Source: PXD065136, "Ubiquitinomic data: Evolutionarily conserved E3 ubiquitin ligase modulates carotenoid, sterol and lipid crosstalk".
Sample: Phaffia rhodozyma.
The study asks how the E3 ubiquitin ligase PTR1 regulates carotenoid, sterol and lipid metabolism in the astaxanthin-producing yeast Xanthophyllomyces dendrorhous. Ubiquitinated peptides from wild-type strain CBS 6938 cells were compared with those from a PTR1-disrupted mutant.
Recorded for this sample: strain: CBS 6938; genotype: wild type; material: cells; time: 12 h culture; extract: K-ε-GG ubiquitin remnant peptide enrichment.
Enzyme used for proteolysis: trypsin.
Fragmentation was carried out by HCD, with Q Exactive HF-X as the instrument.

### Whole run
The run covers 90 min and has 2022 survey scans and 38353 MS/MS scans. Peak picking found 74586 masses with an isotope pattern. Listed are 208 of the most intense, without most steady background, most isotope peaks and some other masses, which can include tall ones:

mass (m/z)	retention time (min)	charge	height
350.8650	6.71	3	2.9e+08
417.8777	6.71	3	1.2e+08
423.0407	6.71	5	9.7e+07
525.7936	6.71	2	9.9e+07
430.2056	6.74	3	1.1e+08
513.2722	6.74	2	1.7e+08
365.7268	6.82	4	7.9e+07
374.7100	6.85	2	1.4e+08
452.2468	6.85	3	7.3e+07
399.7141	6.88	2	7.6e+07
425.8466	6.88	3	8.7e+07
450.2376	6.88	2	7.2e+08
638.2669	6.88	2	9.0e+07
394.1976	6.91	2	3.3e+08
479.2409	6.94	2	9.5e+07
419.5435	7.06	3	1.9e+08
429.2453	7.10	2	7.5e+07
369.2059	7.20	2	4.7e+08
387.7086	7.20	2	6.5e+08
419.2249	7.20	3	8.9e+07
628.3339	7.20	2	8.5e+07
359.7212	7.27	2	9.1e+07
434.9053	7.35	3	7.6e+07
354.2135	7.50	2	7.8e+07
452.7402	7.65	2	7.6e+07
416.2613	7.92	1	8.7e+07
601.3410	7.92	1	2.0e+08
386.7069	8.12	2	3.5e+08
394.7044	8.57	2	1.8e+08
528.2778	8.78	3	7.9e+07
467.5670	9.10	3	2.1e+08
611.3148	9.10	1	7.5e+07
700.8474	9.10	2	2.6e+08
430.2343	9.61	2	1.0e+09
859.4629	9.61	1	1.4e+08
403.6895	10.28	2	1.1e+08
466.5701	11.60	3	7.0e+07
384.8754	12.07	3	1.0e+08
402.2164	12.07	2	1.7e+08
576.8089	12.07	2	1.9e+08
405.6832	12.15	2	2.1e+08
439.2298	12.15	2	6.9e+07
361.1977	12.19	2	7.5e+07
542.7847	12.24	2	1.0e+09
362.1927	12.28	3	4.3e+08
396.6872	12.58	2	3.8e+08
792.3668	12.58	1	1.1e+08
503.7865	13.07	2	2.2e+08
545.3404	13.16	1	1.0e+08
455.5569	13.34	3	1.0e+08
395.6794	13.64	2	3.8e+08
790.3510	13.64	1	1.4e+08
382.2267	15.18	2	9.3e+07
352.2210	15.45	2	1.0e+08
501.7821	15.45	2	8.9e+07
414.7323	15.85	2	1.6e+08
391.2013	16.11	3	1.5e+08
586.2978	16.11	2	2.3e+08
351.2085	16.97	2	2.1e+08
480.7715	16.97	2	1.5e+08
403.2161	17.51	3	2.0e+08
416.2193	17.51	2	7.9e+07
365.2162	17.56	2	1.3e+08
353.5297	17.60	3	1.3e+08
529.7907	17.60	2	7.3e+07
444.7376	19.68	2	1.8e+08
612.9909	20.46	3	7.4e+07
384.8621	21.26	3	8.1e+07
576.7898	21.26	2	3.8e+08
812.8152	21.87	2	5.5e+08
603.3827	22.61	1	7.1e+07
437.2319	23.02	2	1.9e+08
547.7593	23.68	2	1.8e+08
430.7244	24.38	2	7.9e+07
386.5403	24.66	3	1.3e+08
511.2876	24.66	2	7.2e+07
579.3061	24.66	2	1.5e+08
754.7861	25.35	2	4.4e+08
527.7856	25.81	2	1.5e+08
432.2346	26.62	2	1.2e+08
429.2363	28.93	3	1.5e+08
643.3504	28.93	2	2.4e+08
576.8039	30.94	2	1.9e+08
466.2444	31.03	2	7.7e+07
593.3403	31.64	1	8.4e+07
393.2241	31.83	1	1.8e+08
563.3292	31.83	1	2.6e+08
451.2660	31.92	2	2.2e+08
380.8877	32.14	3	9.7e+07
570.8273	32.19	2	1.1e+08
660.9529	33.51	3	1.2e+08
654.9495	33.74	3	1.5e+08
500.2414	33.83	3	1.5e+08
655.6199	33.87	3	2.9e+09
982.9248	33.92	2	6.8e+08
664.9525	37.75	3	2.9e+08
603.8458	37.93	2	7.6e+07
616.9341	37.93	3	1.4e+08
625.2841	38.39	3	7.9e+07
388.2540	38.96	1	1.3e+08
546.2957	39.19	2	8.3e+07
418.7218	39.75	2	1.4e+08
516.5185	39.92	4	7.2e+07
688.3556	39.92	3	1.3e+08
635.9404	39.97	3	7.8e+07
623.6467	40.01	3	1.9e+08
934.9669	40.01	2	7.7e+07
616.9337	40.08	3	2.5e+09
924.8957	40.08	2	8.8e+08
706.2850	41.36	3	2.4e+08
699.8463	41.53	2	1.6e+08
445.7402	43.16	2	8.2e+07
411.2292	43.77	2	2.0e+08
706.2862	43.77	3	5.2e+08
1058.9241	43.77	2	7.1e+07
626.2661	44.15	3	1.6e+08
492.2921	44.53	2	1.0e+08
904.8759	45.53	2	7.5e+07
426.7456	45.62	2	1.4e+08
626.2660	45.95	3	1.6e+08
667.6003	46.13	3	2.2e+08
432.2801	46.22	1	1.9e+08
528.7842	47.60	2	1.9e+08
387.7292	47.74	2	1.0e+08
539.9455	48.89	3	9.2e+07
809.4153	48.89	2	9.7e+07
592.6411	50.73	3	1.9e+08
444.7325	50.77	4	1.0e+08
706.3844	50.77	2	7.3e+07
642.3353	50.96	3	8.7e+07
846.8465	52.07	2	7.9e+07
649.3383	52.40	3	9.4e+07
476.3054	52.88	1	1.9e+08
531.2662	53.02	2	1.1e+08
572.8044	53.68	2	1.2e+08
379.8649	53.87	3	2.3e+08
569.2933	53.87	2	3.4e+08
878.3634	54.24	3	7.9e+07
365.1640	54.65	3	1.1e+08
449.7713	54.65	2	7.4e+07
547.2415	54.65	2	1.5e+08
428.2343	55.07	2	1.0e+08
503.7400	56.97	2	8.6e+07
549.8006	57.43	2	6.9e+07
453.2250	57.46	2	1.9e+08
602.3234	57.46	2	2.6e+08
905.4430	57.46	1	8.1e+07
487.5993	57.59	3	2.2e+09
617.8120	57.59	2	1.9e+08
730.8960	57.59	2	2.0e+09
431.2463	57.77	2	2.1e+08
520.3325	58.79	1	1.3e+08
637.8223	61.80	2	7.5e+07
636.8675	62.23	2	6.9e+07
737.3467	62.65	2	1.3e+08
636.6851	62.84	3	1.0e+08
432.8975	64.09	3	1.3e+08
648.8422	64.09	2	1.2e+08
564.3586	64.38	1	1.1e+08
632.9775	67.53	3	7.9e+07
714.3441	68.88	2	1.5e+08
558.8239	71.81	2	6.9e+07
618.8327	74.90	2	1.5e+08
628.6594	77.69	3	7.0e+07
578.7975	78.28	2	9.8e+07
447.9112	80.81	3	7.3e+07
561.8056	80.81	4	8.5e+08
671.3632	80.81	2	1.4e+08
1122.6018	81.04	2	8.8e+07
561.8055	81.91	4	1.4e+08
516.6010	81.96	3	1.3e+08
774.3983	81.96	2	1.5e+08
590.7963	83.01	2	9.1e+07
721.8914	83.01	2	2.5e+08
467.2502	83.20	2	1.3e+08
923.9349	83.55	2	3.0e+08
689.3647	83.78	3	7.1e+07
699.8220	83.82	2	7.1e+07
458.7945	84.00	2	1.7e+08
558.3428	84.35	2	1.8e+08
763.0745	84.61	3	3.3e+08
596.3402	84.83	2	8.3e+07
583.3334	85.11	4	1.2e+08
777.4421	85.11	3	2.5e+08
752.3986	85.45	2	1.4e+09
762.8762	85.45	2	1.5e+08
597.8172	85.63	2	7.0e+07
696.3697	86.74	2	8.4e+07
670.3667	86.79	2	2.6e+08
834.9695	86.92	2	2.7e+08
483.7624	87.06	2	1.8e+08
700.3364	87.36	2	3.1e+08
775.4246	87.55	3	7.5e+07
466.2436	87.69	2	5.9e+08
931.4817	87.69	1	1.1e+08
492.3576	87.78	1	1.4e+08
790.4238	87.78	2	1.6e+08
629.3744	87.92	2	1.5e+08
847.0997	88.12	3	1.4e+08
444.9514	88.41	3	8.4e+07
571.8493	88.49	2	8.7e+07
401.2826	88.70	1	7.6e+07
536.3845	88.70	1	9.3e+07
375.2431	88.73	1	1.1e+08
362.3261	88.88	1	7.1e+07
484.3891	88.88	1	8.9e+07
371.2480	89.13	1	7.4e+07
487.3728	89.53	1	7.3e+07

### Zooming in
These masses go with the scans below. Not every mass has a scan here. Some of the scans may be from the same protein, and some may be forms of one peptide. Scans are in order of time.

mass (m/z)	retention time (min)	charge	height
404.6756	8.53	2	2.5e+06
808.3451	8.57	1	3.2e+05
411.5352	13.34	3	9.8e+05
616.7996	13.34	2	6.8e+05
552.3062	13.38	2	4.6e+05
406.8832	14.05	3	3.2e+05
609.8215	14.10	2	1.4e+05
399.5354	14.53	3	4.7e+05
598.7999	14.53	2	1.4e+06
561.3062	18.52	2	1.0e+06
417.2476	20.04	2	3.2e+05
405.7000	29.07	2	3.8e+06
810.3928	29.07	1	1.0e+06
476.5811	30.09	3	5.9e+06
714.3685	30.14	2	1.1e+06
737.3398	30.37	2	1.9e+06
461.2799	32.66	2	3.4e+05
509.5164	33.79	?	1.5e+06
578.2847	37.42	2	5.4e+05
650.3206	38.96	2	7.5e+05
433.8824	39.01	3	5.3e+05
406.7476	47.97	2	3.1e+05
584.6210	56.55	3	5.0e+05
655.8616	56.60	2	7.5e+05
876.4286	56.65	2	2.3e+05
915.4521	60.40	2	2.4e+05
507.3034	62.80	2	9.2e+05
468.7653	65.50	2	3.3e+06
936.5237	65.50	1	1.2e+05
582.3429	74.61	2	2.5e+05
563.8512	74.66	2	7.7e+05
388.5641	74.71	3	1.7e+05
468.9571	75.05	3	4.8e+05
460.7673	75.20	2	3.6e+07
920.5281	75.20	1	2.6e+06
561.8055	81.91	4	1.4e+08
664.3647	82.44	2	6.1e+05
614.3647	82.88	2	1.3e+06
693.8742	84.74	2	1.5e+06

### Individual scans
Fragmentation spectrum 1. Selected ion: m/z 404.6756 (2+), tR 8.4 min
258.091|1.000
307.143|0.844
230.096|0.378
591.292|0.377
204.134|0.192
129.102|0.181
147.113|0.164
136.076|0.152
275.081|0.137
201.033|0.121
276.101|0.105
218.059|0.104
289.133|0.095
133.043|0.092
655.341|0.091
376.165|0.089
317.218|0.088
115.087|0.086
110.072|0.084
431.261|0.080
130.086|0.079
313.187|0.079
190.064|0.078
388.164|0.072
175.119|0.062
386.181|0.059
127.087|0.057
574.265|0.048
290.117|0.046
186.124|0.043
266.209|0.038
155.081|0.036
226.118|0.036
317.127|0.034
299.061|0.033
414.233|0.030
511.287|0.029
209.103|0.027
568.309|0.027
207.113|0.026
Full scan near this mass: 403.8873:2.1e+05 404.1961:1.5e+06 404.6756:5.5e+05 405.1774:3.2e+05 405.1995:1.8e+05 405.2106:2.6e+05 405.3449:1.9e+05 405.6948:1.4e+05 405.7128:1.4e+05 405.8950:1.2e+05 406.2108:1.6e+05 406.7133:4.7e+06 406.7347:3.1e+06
Peak annotations: y1+ +K (147.11), y2+ +G (204.13), y3+ +L (317.22), y4+ +N (431.26), y5+ +C[+57.0215] (591.29), y6++ +C[+57.0215] (376.17), b2+ +GC[+57.0215] (218.06), y1-H2O+ (129.10), y1-NH3+ (130.09), y2-H2O+ (186.12), y4-NH3+ (414.23), y5-NH3+ (574.27), a2+ (190.06), int(C[+57.0215]NL) (388.16), immonium C(cam) (133.04)
Putative IDs:
#1 GC[+57.0215]C[+57.0215]NLGK [0.99]
Protein: C-1-tetrahydrofolate synthase, cytoplasmic (A0A0F7SN47, Phaffia rhodozyma)

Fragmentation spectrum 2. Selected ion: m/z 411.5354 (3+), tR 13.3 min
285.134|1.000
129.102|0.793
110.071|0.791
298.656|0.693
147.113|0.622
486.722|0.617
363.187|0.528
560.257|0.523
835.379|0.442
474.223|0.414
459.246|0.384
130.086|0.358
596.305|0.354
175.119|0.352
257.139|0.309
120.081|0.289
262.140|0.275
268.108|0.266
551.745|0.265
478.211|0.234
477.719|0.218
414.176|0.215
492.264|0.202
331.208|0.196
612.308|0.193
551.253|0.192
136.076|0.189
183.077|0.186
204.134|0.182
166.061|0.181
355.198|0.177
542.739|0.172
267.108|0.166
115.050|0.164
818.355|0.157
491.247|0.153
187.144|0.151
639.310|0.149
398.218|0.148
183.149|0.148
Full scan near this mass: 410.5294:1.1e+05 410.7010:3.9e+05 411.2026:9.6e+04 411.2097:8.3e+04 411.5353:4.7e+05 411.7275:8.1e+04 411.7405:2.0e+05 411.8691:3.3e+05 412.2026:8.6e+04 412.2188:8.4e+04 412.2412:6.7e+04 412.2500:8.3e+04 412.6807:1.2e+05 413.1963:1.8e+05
Peak annotations: y1+ +K (147.11), y2+ +D (262.14), y3+ +T (363.19), y4+ +Q (491.25), y7+ +ENT (835.38), y8++ +H (486.72), y9++ +F (560.26), b3+ +IFH (398.22), y1-H2O+ (129.10), y1-NH3+ (130.09), y4-NH3+ (474.22), y7-NH3+ (818.36), y8-NH3++ (478.21), y9-H2O++ (551.25), y9-NH3++ (551.75), b8-NH3++ (477.72), int(FH-CO) (257.14), int(HE) (267.11), int(FH) (285.13), int(FHE) (414.18), immonium H (110.07), immonium F (120.08)
Putative IDs:
#1 IFHENTQTDK [0.99]
Protein: C-1-tetrahydrofolate synthase, cytoplasmic (A0A0F7SN47, Phaffia rhodozyma)

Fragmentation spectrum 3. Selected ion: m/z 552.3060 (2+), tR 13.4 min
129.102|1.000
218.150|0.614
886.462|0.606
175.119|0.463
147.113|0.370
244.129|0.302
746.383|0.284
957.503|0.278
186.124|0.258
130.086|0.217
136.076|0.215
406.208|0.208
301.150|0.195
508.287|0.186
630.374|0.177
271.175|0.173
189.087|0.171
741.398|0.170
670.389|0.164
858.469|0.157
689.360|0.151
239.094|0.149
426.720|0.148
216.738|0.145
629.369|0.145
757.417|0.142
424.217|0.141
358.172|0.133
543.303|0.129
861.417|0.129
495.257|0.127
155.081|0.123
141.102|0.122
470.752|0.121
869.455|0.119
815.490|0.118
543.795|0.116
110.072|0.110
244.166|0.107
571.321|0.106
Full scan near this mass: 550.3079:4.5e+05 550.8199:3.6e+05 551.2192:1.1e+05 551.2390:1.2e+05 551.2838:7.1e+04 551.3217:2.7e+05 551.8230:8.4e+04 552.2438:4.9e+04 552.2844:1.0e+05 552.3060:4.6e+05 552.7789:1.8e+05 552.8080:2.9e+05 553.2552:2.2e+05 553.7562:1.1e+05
Peak annotations: y1+ +K (147.11), y2+ +A (218.15), b5+ (571.32), b6+ +V (670.39), b7+ +S (757.42), b8+ +E (886.46), b9+ +A (957.50), y1-H2O+ (129.10), y1-NH3+ (130.09), a8+ (858.47), p-H2O++ (543.30), p-NH3++ (543.80)
Putative IDs:
#1 RVVESVSEAK [0.99]
Protein: C-1-tetrahydrofolate synthase, cytoplasmic (A0A0F7SN47, Phaffia rhodozyma)

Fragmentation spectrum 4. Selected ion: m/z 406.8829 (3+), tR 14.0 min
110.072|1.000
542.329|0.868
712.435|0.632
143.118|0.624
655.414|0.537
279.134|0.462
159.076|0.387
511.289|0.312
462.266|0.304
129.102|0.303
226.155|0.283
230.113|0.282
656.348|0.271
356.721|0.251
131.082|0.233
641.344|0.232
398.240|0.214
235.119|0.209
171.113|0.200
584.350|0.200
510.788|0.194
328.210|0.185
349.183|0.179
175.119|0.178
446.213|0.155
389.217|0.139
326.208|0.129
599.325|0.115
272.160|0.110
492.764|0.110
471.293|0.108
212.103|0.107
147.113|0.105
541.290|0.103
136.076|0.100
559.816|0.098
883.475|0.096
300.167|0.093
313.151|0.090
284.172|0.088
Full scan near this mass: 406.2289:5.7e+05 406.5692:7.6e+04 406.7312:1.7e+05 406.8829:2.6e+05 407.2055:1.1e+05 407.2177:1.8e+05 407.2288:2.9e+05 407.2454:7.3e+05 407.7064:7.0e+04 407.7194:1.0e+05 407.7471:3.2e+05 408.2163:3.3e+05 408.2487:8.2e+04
Peak annotations: y1+ +R (175.12), y3+ +SS (349.18), y4+ +L (462.27), y5+ +H (599.33), y5++ (300.17), y6+ +G (656.35), y8+ +NI (883.48), y9++ +T (492.76), y10++ +P (541.29), b2+ +HP (235.12), int(PTN) (313.15), immonium H (110.07)
Putative IDs:
#1 HPTNIGHLSSR [0.99]
Protein: C-1-tetrahydrofolate synthase, cytoplasmic (A0A0F7SN47, Phaffia rhodozyma)

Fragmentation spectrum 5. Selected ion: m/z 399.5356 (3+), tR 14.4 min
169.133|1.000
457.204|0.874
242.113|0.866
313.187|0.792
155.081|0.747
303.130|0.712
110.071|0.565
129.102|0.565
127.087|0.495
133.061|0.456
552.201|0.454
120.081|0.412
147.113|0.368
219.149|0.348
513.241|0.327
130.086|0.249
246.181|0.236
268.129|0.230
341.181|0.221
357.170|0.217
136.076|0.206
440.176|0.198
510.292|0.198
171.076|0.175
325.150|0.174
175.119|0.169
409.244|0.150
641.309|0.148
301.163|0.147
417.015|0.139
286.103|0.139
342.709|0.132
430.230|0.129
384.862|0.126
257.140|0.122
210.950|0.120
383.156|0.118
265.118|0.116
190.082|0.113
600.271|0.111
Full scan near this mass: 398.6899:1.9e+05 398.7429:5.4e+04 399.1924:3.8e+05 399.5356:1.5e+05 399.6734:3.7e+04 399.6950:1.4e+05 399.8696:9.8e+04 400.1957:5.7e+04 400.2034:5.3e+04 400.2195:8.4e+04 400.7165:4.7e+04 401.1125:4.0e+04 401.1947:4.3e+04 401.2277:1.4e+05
Peak annotations: y1+ +K (147.11), y2+ +V (246.18), y3+ +Y (409.24), y4+ +T (510.29), b3+ +GSR (301.16), b5+ +PD (513.24), b6+ +S (600.27), y1-H2O+ (129.10), y1-NH3+ (130.09), immonium Y (136.08)
Putative IDs:
#1 GSRPDSSTYVK [0.99]
Protein: C-1-tetrahydrofolate synthase, cytoplasmic (A0A0F7SN47, Phaffia rhodozyma)

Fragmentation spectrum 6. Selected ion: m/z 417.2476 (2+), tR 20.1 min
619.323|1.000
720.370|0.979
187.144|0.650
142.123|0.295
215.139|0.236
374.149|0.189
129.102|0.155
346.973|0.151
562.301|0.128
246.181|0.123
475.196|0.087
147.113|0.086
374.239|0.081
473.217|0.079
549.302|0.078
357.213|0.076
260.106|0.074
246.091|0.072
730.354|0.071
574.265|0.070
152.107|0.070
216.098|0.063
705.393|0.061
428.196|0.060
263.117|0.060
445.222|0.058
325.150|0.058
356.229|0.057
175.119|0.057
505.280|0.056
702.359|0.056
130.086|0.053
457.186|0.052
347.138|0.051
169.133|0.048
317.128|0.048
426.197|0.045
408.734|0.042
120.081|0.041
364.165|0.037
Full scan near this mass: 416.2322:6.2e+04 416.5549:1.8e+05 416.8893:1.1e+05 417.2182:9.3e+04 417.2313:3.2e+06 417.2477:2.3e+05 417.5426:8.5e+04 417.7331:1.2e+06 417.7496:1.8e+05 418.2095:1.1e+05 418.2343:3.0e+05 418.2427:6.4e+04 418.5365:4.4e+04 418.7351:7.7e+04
Peak annotations: y1+ +K (147.11), y5+ (549.30), y7+ +GV (705.39), y1-H2O+ (129.10), y1-NH3+ (130.09), p-NH3++ (408.73), immonium F (120.08)
Putative IDs:
#1 KGVPTGFK [0.90]
Protein: C-1-tetrahydrofolate synthase, cytoplasmic (A0A0F7SN47, Phaffia rhodozyma)

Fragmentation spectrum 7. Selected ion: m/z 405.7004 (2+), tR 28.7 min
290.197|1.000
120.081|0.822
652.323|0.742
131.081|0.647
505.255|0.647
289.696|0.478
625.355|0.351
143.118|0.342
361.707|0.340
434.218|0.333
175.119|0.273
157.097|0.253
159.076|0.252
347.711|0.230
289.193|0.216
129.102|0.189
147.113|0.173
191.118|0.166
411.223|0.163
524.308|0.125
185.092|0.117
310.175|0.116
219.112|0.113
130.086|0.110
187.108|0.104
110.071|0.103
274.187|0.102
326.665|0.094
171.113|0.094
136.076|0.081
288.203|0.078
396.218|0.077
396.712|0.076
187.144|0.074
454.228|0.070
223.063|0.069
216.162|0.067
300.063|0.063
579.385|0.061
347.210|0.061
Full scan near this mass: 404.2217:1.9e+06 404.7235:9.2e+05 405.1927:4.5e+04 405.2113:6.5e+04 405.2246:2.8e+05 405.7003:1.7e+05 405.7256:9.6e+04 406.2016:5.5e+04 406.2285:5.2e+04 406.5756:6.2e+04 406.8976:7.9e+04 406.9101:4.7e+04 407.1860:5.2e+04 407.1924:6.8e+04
Peak annotations: y1+ +R (175.12), y2+ +V (274.19), y3+ +C[+57.0215] (434.22), y4+ +A (505.26), y5+ +F (652.32), y5++ (326.67), b2+ +SA (159.08), a2+ (131.08), int(AF-CO) (191.12), int(AF) (219.11), immonium F (120.08)
Putative IDs:
#1 SAFAC[+57.0215]VR [0.99]
Protein: C-1-tetrahydrofolate synthase, cytoplasmic (A0A0F7SN47, Phaffia rhodozyma)

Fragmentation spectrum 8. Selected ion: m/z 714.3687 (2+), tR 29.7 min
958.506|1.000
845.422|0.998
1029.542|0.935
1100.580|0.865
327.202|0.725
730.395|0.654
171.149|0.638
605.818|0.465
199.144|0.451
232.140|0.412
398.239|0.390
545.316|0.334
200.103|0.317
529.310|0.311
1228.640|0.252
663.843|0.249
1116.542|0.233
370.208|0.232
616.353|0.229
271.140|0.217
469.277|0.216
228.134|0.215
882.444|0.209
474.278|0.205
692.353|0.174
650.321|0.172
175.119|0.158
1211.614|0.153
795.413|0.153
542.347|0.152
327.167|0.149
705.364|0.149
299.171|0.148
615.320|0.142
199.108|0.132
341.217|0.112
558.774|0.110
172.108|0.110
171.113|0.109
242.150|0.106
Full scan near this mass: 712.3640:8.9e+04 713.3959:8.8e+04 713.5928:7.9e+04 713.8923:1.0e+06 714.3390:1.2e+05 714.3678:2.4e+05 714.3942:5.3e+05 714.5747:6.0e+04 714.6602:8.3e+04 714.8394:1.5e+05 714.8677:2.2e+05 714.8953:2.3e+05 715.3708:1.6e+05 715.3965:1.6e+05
Peak annotations: y4+ (529.31), y6+ +HE (795.41), y7+ +S (882.44), y9+ +SF (1116.54), y9++ (558.77), y10++ +L (615.32), y11++ +P (663.84), b2+ +TP (199.11), y10-H2O+ (1211.61), a2+ (171.11), p-H2O++ (705.36)
Putative IDs:
#1 TPLSFSHEPERK [0.99]
Protein: C-1-tetrahydrofolate synthase, cytoplasmic (A0A0F7SN47, Phaffia rhodozyma)

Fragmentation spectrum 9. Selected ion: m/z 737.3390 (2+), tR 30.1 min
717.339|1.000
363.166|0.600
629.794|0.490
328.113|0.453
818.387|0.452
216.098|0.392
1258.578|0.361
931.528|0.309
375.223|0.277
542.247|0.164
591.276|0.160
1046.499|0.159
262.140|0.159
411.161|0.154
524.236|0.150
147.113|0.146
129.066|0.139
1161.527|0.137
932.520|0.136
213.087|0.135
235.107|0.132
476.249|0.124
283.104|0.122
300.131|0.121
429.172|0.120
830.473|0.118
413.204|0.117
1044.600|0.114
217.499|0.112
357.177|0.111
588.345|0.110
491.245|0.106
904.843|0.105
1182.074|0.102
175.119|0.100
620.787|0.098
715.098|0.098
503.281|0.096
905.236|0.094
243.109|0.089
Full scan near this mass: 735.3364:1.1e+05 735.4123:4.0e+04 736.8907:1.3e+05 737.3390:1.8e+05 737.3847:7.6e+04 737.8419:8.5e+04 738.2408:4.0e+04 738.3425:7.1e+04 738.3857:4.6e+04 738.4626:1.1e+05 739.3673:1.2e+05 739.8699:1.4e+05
Peak annotations: y1+ +K (147.11), y4+ +EQS (491.25), y6+ +PE (717.34), y7+ +T (818.39), y9+ +DL (1046.50), y10+ +D (1161.53), y11+ +P (1258.58), y11++ (629.79), b2+ +TN (216.10), y11-H2O++ (620.79), int(PD) (213.09), int(PDD) (328.11), int(PDDLT) (542.25)
Putative IDs:
#1 TNPDDLTPEEQSK [0.99]
Protein: C-1-tetrahydrofolate synthase, cytoplasmic (A0A0F7SN47, Phaffia rhodozyma)

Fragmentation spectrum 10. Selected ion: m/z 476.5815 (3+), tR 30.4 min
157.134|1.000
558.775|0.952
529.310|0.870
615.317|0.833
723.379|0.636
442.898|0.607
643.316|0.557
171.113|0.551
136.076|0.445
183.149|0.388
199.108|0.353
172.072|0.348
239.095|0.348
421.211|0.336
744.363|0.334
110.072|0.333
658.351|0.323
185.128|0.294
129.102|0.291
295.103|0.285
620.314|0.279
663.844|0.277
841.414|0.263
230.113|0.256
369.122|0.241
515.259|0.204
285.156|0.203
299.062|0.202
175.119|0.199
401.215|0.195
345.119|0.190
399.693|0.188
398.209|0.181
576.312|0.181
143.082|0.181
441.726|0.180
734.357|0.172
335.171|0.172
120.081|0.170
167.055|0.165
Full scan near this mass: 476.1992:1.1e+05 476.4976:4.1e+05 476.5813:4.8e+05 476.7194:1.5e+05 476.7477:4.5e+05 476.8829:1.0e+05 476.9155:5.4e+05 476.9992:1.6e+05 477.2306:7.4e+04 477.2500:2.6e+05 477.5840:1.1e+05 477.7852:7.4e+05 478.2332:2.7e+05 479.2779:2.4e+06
The same neutral mass as scan 8, at another charge. Recurring here: that scan's b2+, y4+, y9++, y10++ and y11++.
Peak annotations: y4+ (529.31), y5+ +E (658.35), y6++ +H (398.21), y7++ +S (441.73), y8++ +F (515.26), y9++ +S (558.78), y10++ +L (615.32), y11++ +P (663.84), y11+++ (442.90), b2+ +TP (199.11), y1-H2O+ (129.10), a2+ (171.11), immonium H (110.07), immonium F (120.08)
Putative IDs:
#1 TPLSFSHEPERK [0.99]
Protein: C-1-tetrahydrofolate synthase, cytoplasmic (A0A0F7SN47, Phaffia rhodozyma)

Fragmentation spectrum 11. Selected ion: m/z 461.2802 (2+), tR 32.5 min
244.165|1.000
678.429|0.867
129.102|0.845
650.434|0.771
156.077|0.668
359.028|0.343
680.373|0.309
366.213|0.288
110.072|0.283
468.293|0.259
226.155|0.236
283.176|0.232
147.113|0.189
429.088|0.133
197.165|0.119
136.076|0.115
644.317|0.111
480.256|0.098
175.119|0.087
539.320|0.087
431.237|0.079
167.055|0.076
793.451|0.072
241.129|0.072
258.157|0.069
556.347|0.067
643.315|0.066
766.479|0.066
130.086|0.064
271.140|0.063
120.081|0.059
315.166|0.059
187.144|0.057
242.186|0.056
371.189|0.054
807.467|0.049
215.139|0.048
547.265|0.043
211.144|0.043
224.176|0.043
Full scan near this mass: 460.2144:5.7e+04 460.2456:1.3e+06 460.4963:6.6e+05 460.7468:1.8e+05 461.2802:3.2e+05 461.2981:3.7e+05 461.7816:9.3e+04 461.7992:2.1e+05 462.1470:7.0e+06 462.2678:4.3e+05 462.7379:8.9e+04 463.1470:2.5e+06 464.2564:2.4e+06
Peak annotations: y1+ +H (156.08), y3+ +PL (366.21), y4+ +N (480.26), y6+ +TV (680.37), y7+ +I (793.45), b2+ +KI (242.19), b5+ +TVN (556.35), b7+ +PL (766.48), b2-H2O+ (224.18), b5-NH3+ (539.32), int(TVN) (315.17), immonium H (110.07)
Putative IDs:
#1 KITVNPLH [0.99]
Protein: C-1-tetrahydrofolate synthase, cytoplasmic (A0A0F7SN47, Phaffia rhodozyma)

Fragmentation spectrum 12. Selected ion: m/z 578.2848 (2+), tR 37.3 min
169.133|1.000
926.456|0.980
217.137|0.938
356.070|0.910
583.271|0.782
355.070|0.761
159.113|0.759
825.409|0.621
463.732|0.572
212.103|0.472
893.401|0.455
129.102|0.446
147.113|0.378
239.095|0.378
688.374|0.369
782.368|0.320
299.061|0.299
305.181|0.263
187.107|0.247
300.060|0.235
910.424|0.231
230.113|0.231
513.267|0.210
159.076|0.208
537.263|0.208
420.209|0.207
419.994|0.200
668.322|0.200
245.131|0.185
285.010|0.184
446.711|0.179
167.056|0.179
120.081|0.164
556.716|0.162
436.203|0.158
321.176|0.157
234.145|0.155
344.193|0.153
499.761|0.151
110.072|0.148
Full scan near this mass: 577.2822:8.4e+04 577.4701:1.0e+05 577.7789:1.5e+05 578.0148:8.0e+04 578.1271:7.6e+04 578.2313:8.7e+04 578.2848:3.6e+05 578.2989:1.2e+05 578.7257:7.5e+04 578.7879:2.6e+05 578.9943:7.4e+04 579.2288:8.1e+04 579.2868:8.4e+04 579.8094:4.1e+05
Peak annotations: y1+ +K (147.11), y3+ +SA (305.18), y4+ +D (420.21), y6+ +TF (668.32), y7+ +N (782.37), y8+ +Q (910.42), b2+ +LM (245.13), y1-H2O+ (129.10), y8-NH3+ (893.40), y8-H2O++ (446.71), a2+ (217.14), immonium F (120.08)
Putative IDs:
#1 LMQNTFDSAK isolated at M+1 [0.90]
Protein: C-1-tetrahydrofolate synthase, cytoplasmic (A0A0F7SN47, Phaffia rhodozyma)

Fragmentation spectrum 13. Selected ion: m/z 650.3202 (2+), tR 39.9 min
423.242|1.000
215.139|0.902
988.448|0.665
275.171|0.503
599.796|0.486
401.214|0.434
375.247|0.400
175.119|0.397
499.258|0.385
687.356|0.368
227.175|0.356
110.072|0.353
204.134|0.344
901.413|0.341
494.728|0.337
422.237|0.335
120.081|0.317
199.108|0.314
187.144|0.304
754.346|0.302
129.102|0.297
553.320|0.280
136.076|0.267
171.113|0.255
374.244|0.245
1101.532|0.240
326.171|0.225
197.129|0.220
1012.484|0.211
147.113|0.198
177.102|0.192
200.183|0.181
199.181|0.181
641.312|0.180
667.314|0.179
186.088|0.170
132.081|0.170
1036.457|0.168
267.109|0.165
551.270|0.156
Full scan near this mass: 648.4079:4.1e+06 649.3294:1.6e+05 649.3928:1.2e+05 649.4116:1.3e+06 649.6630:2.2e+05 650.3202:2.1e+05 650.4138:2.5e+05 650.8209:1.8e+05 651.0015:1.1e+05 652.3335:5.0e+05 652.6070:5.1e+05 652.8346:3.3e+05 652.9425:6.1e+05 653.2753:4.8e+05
Compared with scan 10, the neutral mass is about 128.10 Da lighter. Recurring here: scan 10's b2+. Moved by the same mass, divided by the ion's charge: that scan's y4+ to 401.21 (y3+ here), y9++ to 494.73 (y8++ here), y10++ to 551.27 (y9++ here), y11++ to 599.80 (y10++ here).
Peak annotations: y1+ +R (175.12), y3+ +PE (401.21), y5+ +HE (667.31), y6+ +S (754.35), y7+ +F (901.41), y8+ +S (988.45), y8++ (494.73), y9+ +L (1101.53), y9++ (551.27), y10++ +P (599.80), b2+ +TP (199.11), a2+ (171.11), p-H2O++ (641.31), immonium H (110.07), immonium F (120.08)
Putative IDs:
#1 TPLSFSHEPER [0.99]
Protein: C-1-tetrahydrofolate synthase, cytoplasmic (A0A0F7SN47, Phaffia rhodozyma)

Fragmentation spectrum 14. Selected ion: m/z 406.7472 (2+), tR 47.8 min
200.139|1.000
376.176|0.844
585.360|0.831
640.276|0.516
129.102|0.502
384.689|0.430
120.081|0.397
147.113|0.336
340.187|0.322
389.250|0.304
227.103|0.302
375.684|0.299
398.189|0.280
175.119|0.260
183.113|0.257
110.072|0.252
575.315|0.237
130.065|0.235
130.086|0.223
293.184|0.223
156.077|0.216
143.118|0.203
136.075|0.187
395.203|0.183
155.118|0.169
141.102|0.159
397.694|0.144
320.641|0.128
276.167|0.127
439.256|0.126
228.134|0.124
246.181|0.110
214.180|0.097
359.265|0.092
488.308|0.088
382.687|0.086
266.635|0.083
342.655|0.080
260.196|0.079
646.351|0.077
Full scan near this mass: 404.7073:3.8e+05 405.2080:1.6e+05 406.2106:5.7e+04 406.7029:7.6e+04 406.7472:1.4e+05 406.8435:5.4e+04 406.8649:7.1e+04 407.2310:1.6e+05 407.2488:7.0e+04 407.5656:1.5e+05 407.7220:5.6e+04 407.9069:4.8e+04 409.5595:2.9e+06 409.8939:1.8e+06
Peak annotations: y1+ +K (147.11), y2+ +V (246.18), y3+ +I (359.27), y4+ +E (488.31), y5+ +P (585.36), y5++ (293.18), b2+ +NL (228.13), y1-H2O+ (129.10), y1-NH3+ (130.09), a2+ (200.14), int(LPE) (340.19), int(PEIV) (439.26)
Putative IDs:
#1 NLPEIVK [0.90]
Protein: C-1-tetrahydrofolate synthase, cytoplasmic (A0A0F7SN47, Phaffia rhodozyma)

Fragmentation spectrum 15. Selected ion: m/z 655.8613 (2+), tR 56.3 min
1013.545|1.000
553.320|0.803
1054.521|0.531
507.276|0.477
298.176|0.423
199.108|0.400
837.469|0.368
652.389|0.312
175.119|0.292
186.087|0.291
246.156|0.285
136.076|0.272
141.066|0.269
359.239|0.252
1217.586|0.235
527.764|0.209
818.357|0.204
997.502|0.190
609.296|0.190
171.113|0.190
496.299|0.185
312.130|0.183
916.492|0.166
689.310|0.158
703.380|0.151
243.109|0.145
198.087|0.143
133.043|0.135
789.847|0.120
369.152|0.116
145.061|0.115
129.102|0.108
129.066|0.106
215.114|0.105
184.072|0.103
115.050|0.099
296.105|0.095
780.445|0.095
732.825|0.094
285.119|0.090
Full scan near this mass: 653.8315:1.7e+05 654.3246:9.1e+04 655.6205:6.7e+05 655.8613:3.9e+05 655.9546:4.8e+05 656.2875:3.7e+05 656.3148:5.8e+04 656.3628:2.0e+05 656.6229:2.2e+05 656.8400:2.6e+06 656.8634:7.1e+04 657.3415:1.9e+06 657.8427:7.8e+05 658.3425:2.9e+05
Peak annotations: y7+ (703.38), y10+ +GGV (916.49), y11+ +P (1013.55), y11++ (507.28), b2+ +TP (199.11), b3+ +V (298.18), y1-H2O+ (129.10), a2+ (171.11)
Putative IDs:
#1 TPVPGGVGPMTVAK [0.85]
Protein: C-1-tetrahydrofolate synthase, cytoplasmic (A0A0F7SN47, Phaffia rhodozyma)

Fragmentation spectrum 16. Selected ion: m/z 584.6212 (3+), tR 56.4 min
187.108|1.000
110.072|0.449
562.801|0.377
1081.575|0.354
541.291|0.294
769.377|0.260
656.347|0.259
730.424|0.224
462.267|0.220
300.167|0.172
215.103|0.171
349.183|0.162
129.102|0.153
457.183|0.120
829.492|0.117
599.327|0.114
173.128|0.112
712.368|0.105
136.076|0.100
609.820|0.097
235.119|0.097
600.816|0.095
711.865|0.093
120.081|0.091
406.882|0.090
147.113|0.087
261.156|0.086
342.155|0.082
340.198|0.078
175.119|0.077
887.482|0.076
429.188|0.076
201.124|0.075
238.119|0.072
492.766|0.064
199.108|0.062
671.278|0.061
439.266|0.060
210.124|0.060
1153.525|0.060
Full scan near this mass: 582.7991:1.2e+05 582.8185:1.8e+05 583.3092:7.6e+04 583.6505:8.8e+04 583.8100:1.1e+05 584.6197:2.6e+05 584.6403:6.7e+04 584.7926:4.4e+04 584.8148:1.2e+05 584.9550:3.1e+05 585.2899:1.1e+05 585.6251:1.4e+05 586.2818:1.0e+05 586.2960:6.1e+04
Against scan 4, this peptide measures about 533.21 Da heavier. Shared peaks include that scan's y1+, y3+, y4+, y5+, y5++, y6+, y9++ and y10++.
Peak annotations: y1+ +R (175.12), y3+ +SS (349.18), y4+ +L (462.27), y5+ +H (599.33), y5++ (300.17), y6+ +G (656.35), y9++ +TNI (492.77), y10+ +P (1081.58), y10++ (541.29), y11++ +H (609.82), y13++ +GF (711.87), y14++ +D (769.38), b2+ +DV (215.10), b6+ (671.28), b11+ (1153.53), y11-H2O++ (600.82), a2+ (187.11), int(LS-CO) (173.13), int(PT) (199.11), int(LS) (201.12), int(HP) (235.12), int(GFH) (342.16), int(DGFH) (457.18), immonium H (110.07), immonium F (120.08), y13++ 13C (712.37)
Putative IDs:
#1 DVDGFHPTNIGHLSSR [0.99]
Protein: C-1-tetrahydrofolate synthase, cytoplasmic (A0A0F7SN47, Phaffia rhodozyma)

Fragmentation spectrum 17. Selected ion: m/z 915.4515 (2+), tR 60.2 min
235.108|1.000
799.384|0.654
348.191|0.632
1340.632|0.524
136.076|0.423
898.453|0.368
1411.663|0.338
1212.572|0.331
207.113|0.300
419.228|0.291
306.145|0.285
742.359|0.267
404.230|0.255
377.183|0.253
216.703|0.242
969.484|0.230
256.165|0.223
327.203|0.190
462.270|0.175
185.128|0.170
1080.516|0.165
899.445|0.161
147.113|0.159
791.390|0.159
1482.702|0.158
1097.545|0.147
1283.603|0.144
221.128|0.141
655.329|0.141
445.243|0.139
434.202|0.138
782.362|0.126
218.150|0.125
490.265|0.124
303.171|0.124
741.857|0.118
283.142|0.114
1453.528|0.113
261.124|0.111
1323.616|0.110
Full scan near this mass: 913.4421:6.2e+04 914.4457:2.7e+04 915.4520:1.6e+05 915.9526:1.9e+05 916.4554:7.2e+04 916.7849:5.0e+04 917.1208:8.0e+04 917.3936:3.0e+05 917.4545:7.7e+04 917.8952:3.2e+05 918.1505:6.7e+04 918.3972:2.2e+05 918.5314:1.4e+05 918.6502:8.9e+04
Peak annotations: y1+ +K (147.11), y2+ +A (218.15), y3+ +W (404.23), y5+ +NH (655.33), y6+ +S (742.36), y7+ +G (799.38), y8+ +V (898.45), y9+ +A (969.48), y10+ +Q (1097.55), y11+ +D (1212.57), y12+ +A (1283.60), y13+ +G (1340.63), y14+ +A (1411.66), y15+ +A (1482.70), y15++ (741.86), b2+ +YA (235.11), b3+ +L (348.19), b4+ +A (419.23), b5+ +A (490.27), y7-NH3+ (782.36), y10-NH3+ (1080.52), y13-NH3+ (1323.62), a2+ (207.11), a5+ (462.27), int(AL) (185.13), int(ALA) (256.17), int(ALAA) (327.20), immonium Y (136.08)
Putative IDs:
#1 YALAAGADQAVGSNHWAK [0.99]
Protein: C-1-tetrahydrofolate synthase, cytoplasmic (A0A0F7SN47, Phaffia rhodozyma)

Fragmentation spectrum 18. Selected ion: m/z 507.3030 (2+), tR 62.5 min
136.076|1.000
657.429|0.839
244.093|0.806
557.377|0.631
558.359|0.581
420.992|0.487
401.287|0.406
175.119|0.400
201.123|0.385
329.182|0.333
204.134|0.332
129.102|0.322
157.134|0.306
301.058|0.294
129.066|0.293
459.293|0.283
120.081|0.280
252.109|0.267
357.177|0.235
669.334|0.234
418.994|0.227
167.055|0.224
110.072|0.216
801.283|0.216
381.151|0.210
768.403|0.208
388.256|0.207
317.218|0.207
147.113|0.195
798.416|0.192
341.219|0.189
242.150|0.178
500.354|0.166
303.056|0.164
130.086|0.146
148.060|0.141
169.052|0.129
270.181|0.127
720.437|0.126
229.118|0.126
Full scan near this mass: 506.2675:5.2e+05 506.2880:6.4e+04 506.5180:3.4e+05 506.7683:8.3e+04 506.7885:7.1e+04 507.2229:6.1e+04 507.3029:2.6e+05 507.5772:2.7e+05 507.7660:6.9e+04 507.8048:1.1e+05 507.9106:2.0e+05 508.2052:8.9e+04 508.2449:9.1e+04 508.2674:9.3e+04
Peak annotations: y1+ +K (147.11), y2+ +G (204.13), y3+ +I (317.22), y4+ +A (388.26), y5+ +A (459.29), y6+ +V (558.36), y7+ +V (657.43), b2+ +GA (129.07), b3+ +D (244.09), b4+ +I (357.18), y1-H2O+ (129.10), y1-NH3+ (130.09), a4+ (329.18), int(VAA) (242.15), int(VVA) (270.18), int(VVAA) (341.22)
Putative IDs:
#1 GADIVVAAIGK [0.99]
Protein: C-1-tetrahydrofolate synthase, cytoplasmic (A0A0F7SN47, Phaffia rhodozyma)
Another precursor seems to contribute: NHEMSSDYGVLLR, 3+, precursor 507.58. Ions: y1+ (175.12), b2+ (252.11), b3+ (381.15), y3+ (401.29), y4+ (500.35), y5+ (557.38), y6+ (720.44), b7+ (801.28)

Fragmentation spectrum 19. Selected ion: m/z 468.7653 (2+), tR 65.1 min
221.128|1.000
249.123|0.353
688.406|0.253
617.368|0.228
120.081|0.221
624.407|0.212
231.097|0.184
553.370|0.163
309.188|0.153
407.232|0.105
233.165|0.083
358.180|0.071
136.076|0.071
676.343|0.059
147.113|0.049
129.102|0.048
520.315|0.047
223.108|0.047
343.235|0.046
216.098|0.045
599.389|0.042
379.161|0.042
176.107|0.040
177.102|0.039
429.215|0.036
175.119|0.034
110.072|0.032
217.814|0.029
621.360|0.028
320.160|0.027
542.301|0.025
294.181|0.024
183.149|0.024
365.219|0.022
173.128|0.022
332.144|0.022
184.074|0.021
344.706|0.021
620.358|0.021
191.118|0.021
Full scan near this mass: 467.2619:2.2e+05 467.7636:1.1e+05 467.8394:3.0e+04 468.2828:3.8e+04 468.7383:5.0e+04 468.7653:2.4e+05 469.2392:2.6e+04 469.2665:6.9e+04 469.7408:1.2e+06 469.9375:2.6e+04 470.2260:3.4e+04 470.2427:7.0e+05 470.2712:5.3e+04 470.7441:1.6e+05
Peak annotations: y1+ +K (147.11), y3+ +M[+15.9949]L (407.23), y4+ +I (520.32), y5+ +P (617.37), y5++ (309.19), y6+ +A (688.41), y6++ (344.71), b2+ +TF (249.12), b3+ +A (320.16), y1-H2O+ (129.10), y3-CH4SO+ (343.24), y5-CH4SO+ (553.37), y6-CH4SO+ (624.41), a2+ (221.13), int(PIM[+15.9949]) (358.18), int(APIM[+15.9949]) (429.22), immonium F (120.08)
Putative IDs:
#1 TFAPIM[+15.9949]LK [0.99]
Protein: C-1-tetrahydrofolate synthase, cytoplasmic (A0A0F7SN47, Phaffia rhodozyma)

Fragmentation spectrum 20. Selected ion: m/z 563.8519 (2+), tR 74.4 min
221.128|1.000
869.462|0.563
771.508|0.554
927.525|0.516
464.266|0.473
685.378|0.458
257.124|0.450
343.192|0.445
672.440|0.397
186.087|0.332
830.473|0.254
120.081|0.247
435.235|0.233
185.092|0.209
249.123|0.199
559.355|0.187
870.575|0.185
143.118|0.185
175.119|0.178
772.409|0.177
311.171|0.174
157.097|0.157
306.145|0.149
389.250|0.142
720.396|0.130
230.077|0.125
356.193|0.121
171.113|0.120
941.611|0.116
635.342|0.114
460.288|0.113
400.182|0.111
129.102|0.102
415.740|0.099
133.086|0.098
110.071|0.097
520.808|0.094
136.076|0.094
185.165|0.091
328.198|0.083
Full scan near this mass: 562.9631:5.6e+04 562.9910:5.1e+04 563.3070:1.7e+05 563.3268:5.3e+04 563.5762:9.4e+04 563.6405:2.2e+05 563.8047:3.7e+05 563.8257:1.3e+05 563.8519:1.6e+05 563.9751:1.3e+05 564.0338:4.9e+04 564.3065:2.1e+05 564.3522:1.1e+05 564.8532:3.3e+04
Peak annotations: y1+ +R (175.12), y3+ +TI (389.25), y4+ +A (460.29), y5+ +V (559.36), y6+ +L (672.44), y7+ +V (771.51), y8+ +V (870.58), y9+ +A (941.61), b2+ +AN (186.09), b3+ +A (257.12), b4+ +V (356.19), a4+ (328.20)
Putative IDs:
#1 ANAVVLVATIR [0.99]
Protein: C-1-tetrahydrofolate synthase, cytoplasmic (A0A0F7SN47, Phaffia rhodozyma)

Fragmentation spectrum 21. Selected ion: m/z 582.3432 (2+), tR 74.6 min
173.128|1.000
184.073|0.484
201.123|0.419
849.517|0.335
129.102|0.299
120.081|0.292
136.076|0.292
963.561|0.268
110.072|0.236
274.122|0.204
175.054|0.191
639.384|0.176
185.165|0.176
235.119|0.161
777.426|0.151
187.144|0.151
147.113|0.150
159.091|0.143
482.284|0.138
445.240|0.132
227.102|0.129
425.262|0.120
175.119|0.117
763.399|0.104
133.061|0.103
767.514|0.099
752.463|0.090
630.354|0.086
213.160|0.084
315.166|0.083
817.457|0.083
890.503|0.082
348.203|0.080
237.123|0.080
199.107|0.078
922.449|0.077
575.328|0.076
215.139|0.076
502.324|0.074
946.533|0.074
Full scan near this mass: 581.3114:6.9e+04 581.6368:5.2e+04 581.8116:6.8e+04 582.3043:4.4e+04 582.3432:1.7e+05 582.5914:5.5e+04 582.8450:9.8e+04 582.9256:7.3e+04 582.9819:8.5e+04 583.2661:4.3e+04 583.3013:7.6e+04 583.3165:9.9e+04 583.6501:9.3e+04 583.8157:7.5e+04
Peak annotations: y1+ +K (147.11), y4+ +LLE (502.32), y5+ +H (639.38), y6+ +L (752.46), y7+ +P (849.52), y7++ (425.26), y8+ +N (963.56), y8++ (482.28), b2+ +TV (201.12), b3+ +N (315.17), y1-H2O+ (129.10), y8-NH3+ (946.53), a2+ (173.13), int(PLH) (348.20), immonium H (110.07)
Putative IDs:
#1 TVNPLHLLEK [0.99]
Protein: C-1-tetrahydrofolate synthase, cytoplasmic (A0A0F7SN47, Phaffia rhodozyma)

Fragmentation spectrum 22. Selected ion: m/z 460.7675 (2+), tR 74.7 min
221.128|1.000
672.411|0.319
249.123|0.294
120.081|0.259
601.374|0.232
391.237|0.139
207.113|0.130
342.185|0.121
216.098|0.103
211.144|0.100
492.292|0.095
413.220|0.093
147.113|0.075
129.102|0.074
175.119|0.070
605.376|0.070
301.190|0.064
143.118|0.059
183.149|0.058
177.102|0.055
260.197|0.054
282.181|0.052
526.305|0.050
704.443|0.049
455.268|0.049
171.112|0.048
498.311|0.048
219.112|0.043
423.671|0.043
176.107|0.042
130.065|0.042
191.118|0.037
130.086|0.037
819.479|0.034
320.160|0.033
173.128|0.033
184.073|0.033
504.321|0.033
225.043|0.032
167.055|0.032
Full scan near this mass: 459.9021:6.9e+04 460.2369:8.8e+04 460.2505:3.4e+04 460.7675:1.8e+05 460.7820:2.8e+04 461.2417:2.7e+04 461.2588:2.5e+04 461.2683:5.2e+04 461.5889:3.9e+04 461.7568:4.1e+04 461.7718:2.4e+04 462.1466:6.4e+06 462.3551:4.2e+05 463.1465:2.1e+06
Against scan 19, this peptide measures about 16.00 Da lighter. Recurring here: that scan's b2+, b3+ and y1+. Shifted by that mass, divided by the ion's charge: that scan's y3+ to 391.24, y4+ to 504.32, y5+ to 601.37, y5++ to 301.19, y6+ to 672.41.
Peak annotations: y1+ +K (147.11), y2+ +L (260.20), y3+ +M (391.24), y4+ +I (504.32), y5+ +P (601.37), y5++ (301.19), y6+ +A (672.41), y7+ +F (819.48), b2+ +TF (249.12), b3+ +A (320.16), y1-H2O+ (129.10), y1-NH3+ (130.09), a2+ (221.13), int(PI-CO) (183.15), int(FA-CO) (191.12), int(PI) (211.14), int(FA) (219.11), int(API) (282.18), int(PIM) (342.19), int(APIM) (413.22), int(PIML) (455.27), immonium F (120.08)
Putative IDs:
#1 TFAPIMLK [0.99]
Protein: C-1-tetrahydrofolate synthase, cytoplasmic (A0A0F7SN47, Phaffia rhodozyma)

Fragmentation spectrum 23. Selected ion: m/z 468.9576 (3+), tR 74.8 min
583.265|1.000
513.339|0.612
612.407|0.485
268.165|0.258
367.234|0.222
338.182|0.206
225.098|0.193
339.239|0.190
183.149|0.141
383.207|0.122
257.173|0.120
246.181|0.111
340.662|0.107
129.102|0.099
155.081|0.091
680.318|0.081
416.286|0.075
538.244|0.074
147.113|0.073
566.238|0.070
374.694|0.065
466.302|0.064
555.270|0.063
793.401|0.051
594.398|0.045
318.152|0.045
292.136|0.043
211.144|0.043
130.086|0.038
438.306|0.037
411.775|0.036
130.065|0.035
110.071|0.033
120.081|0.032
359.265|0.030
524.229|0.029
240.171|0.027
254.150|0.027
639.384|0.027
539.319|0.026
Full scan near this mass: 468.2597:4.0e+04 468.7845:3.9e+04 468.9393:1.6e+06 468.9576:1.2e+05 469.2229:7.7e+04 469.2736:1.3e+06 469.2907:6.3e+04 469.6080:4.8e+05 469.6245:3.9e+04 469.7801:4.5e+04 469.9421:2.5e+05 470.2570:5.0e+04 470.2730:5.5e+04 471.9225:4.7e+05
Peak annotations: y1+ +K (147.11), y5+ (639.38), y1-H2O+ (129.10), y1-NH3+ (130.09), b5-NH3+ (539.32), immonium H (110.07)
Putative IDs:
#1 KITVNPLHLLEK [0.60]
Protein: C-1-tetrahydrofolate synthase, cytoplasmic (A0A0F7SN47, Phaffia rhodozyma), if the peptide is right

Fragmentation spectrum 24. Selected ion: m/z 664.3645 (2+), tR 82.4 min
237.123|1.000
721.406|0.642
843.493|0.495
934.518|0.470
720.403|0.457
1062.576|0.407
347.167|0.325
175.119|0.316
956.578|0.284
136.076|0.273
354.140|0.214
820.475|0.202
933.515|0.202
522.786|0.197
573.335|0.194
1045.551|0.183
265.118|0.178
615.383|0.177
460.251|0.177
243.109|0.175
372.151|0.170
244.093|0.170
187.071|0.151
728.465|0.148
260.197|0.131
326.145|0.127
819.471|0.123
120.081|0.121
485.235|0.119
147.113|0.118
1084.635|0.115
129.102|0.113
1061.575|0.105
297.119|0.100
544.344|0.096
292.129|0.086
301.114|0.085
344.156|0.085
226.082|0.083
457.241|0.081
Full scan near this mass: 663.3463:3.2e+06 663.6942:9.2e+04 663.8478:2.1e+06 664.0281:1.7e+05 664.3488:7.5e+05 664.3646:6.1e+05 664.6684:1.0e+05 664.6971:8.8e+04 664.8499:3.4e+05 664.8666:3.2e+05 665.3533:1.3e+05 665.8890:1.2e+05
Peak annotations: y1+ +K (147.11), y2+ +I (260.20), y5+ +NAV (544.34), y6+ +A (615.38), y7+ +L (728.47), y8+ +D (843.49), y9+ +I (956.58), y11+ +GA (1084.64), b3+ +GGE (244.09), b4+ +G (301.11), b5+ +A (372.15), b6+ +I (485.24), y1-H2O+ (129.10), b3-H2O+ (226.08), b5-H2O+ (354.14), a5+ (344.16), a6+ (457.24)
Putative IDs:
#1 GGEGAIDLANAVIK [0.99]
Protein: C-1-tetrahydrofolate synthase, cytoplasmic (A0A0F7SN47, Phaffia rhodozyma)

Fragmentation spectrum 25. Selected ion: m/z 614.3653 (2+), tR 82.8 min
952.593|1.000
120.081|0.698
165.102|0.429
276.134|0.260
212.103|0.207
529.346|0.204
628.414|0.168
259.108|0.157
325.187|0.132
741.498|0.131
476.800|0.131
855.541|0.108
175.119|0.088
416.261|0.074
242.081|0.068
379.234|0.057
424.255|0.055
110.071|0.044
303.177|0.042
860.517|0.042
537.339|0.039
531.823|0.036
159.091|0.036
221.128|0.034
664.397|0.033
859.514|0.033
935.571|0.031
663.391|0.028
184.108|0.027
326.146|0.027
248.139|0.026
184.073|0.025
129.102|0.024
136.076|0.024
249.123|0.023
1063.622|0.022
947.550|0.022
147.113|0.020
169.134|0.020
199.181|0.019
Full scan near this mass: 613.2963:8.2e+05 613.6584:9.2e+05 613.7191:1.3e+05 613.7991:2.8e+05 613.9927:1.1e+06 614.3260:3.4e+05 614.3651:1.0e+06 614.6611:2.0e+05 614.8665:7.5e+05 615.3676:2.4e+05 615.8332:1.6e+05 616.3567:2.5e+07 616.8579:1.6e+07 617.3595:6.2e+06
Peak annotations: y1+ +R (175.12), y2+ +Q (303.18), y3+ +L (416.26), y4+ +I (529.35), y5+ +V (628.41), y6+ +L (741.50), y7+ +N (855.54), y8+ +P (952.59), y8++ (476.80), b2+ +FQ (276.13), y8-NH3+ (935.57), y9-NH3+ (1063.62), b2-NH3+ (259.11), a2+ (248.14), int(PN-CO) (184.11), int(PN) (212.10), int(PNL) (325.19), int(PNLV) (424.26), int(PNLVI) (537.34), immonium F (120.08)
Putative IDs:
#1 FQPNLVILQR [0.99]
Protein: C-1-tetrahydrofolate synthase, cytoplasmic (A0A0F7SN47, Phaffia rhodozyma)

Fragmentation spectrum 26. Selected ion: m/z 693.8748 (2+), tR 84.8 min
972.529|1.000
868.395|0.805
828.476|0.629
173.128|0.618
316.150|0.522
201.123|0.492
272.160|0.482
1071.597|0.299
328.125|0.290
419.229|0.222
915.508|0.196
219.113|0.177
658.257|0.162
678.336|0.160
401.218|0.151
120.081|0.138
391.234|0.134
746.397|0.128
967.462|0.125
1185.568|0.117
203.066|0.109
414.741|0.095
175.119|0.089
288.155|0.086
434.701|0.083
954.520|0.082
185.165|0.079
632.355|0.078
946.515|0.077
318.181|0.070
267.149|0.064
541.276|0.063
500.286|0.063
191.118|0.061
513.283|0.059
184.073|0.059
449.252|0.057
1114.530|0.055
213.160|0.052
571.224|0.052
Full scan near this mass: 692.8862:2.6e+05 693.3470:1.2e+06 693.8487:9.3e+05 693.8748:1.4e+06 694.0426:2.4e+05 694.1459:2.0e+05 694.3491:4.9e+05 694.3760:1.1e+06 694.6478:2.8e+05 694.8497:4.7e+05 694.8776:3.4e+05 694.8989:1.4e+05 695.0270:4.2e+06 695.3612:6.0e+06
Peak annotations: y1+ +R (175.12), y5+ (632.36), y7+ +PV (828.48), y7++ (414.74), y8+ +S (915.51), y9+ +G (972.53), y10+ +V (1071.60), b2+ +SD (203.07), b3+ +I (316.15), y8-H2O++ (449.25), y9-H2O+ (954.52), a3+ (288.16), int(PVC[+57.0215]AL) (541.28)
Putative IDs:
#1 SDIVGSPVC[+57.0215]ALLR [0.99]
Protein: C-1-tetrahydrofolate synthase, cytoplasmic (A0A0F7SN47, Phaffia rhodozyma)

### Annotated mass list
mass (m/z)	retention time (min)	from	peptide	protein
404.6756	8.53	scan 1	GC[+57.0215]C[+57.0215]NLGK	C-1-tetrahydrofolate synthase, cytoplasmic (A0A0F7SN47)
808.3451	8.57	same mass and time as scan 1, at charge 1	GC[+57.0215]C[+57.0215]NLGK	C-1-tetrahydrofolate synthase, cytoplasmic (A0A0F7SN47)
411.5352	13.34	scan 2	IFHENTQTDK	C-1-tetrahydrofolate synthase, cytoplasmic (A0A0F7SN47)
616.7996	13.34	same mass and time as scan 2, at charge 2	IFHENTQTDK	C-1-tetrahydrofolate synthase, cytoplasmic (A0A0F7SN47)
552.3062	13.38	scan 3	RVVESVSEAK	C-1-tetrahydrofolate synthase, cytoplasmic (A0A0F7SN47)
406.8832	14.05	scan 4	HPTNIGHLSSR	C-1-tetrahydrofolate synthase, cytoplasmic (A0A0F7SN47)
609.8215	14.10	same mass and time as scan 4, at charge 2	HPTNIGHLSSR	C-1-tetrahydrofolate synthase, cytoplasmic (A0A0F7SN47)
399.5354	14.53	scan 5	GSRPDSSTYVK	C-1-tetrahydrofolate synthase, cytoplasmic (A0A0F7SN47)
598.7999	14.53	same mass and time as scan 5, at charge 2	GSRPDSSTYVK	C-1-tetrahydrofolate synthase, cytoplasmic (A0A0F7SN47)
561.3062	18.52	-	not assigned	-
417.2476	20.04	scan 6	KGVPTGFK	C-1-tetrahydrofolate synthase, cytoplasmic (A0A0F7SN47)
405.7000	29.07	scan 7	SAFAC[+57.0215]VR	C-1-tetrahydrofolate synthase, cytoplasmic (A0A0F7SN47)
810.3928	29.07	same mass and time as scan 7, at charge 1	SAFAC[+57.0215]VR	C-1-tetrahydrofolate synthase, cytoplasmic (A0A0F7SN47)
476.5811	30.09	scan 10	TPLSFSHEPERK	C-1-tetrahydrofolate synthase, cytoplasmic (A0A0F7SN47)
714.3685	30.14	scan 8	TPLSFSHEPERK	C-1-tetrahydrofolate synthase, cytoplasmic (A0A0F7SN47)
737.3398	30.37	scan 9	TNPDDLTPEEQSK	C-1-tetrahydrofolate synthase, cytoplasmic (A0A0F7SN47)
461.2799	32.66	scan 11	KITVNPLH	C-1-tetrahydrofolate synthase, cytoplasmic (A0A0F7SN47)
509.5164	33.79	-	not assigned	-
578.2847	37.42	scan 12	LMQNTFDSAK isolated at M+1	C-1-tetrahydrofolate synthase, cytoplasmic (A0A0F7SN47)
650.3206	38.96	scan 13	TPLSFSHEPER	C-1-tetrahydrofolate synthase, cytoplasmic (A0A0F7SN47)
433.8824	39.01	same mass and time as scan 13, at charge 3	TPLSFSHEPER	C-1-tetrahydrofolate synthase, cytoplasmic (A0A0F7SN47)
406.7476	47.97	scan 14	NLPEIVK	C-1-tetrahydrofolate synthase, cytoplasmic (A0A0F7SN47)
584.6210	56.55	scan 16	DVDGFHPTNIGHLSSR	C-1-tetrahydrofolate synthase, cytoplasmic (A0A0F7SN47)
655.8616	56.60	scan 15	TPVPGGVGPMTVAK	C-1-tetrahydrofolate synthase, cytoplasmic (A0A0F7SN47)
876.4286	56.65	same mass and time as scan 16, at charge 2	DVDGFHPTNIGHLSSR	C-1-tetrahydrofolate synthase, cytoplasmic (A0A0F7SN47)
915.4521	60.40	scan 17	YALAAGADQAVGSNHWAK	C-1-tetrahydrofolate synthase, cytoplasmic (A0A0F7SN47)
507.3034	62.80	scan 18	GADIVVAAIGK	C-1-tetrahydrofolate synthase, cytoplasmic (A0A0F7SN47)
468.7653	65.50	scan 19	TFAPIM[+15.9949]LK	C-1-tetrahydrofolate synthase, cytoplasmic (A0A0F7SN47)
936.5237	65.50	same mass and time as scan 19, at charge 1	TFAPIM[+15.9949]LK	C-1-tetrahydrofolate synthase, cytoplasmic (A0A0F7SN47)
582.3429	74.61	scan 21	TVNPLHLLEK	C-1-tetrahydrofolate synthase, cytoplasmic (A0A0F7SN47)
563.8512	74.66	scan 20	ANAVVLVATIR	C-1-tetrahydrofolate synthase, cytoplasmic (A0A0F7SN47)
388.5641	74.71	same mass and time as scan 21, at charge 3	TVNPLHLLEK	C-1-tetrahydrofolate synthase, cytoplasmic (A0A0F7SN47)
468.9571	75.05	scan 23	KITVNPLHLLEK (uncertain)	C-1-tetrahydrofolate synthase, cytoplasmic (A0A0F7SN47), if the peptide is right
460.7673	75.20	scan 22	TFAPIMLK	C-1-tetrahydrofolate synthase, cytoplasmic (A0A0F7SN47)
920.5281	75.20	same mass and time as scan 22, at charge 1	TFAPIMLK	C-1-tetrahydrofolate synthase, cytoplasmic (A0A0F7SN47)
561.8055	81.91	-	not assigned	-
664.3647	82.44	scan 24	GGEGAIDLANAVIK	C-1-tetrahydrofolate synthase, cytoplasmic (A0A0F7SN47)
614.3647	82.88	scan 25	FQPNLVILQR	C-1-tetrahydrofolate synthase, cytoplasmic (A0A0F7SN47)
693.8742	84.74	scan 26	SDIVGSPVC[+57.0215]ALLR	C-1-tetrahydrofolate synthase, cytoplasmic (A0A0F7SN47)

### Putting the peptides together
- Scans 1, 2, 3, 4, 5, 6, 7, 8, 9, 10, 11, 12, 13, 14, 15, 16, 17, 18, 19, 20, 21, 22, 24, 25 and 26: 23 peptides of C-1-tetrahydrofolate synthase, cytoplasmic (A0A0F7SN47, Phaffia rhodozyma). These scans cover residues 52-72, 132-157, 193-205, 220-237, 288-311, 321-332, 421-427, 481-490, 505-512, 522-534, 717-727, 759-765, 798-829 and 892-910 of its 986 residues. Scan 23 may belong here too.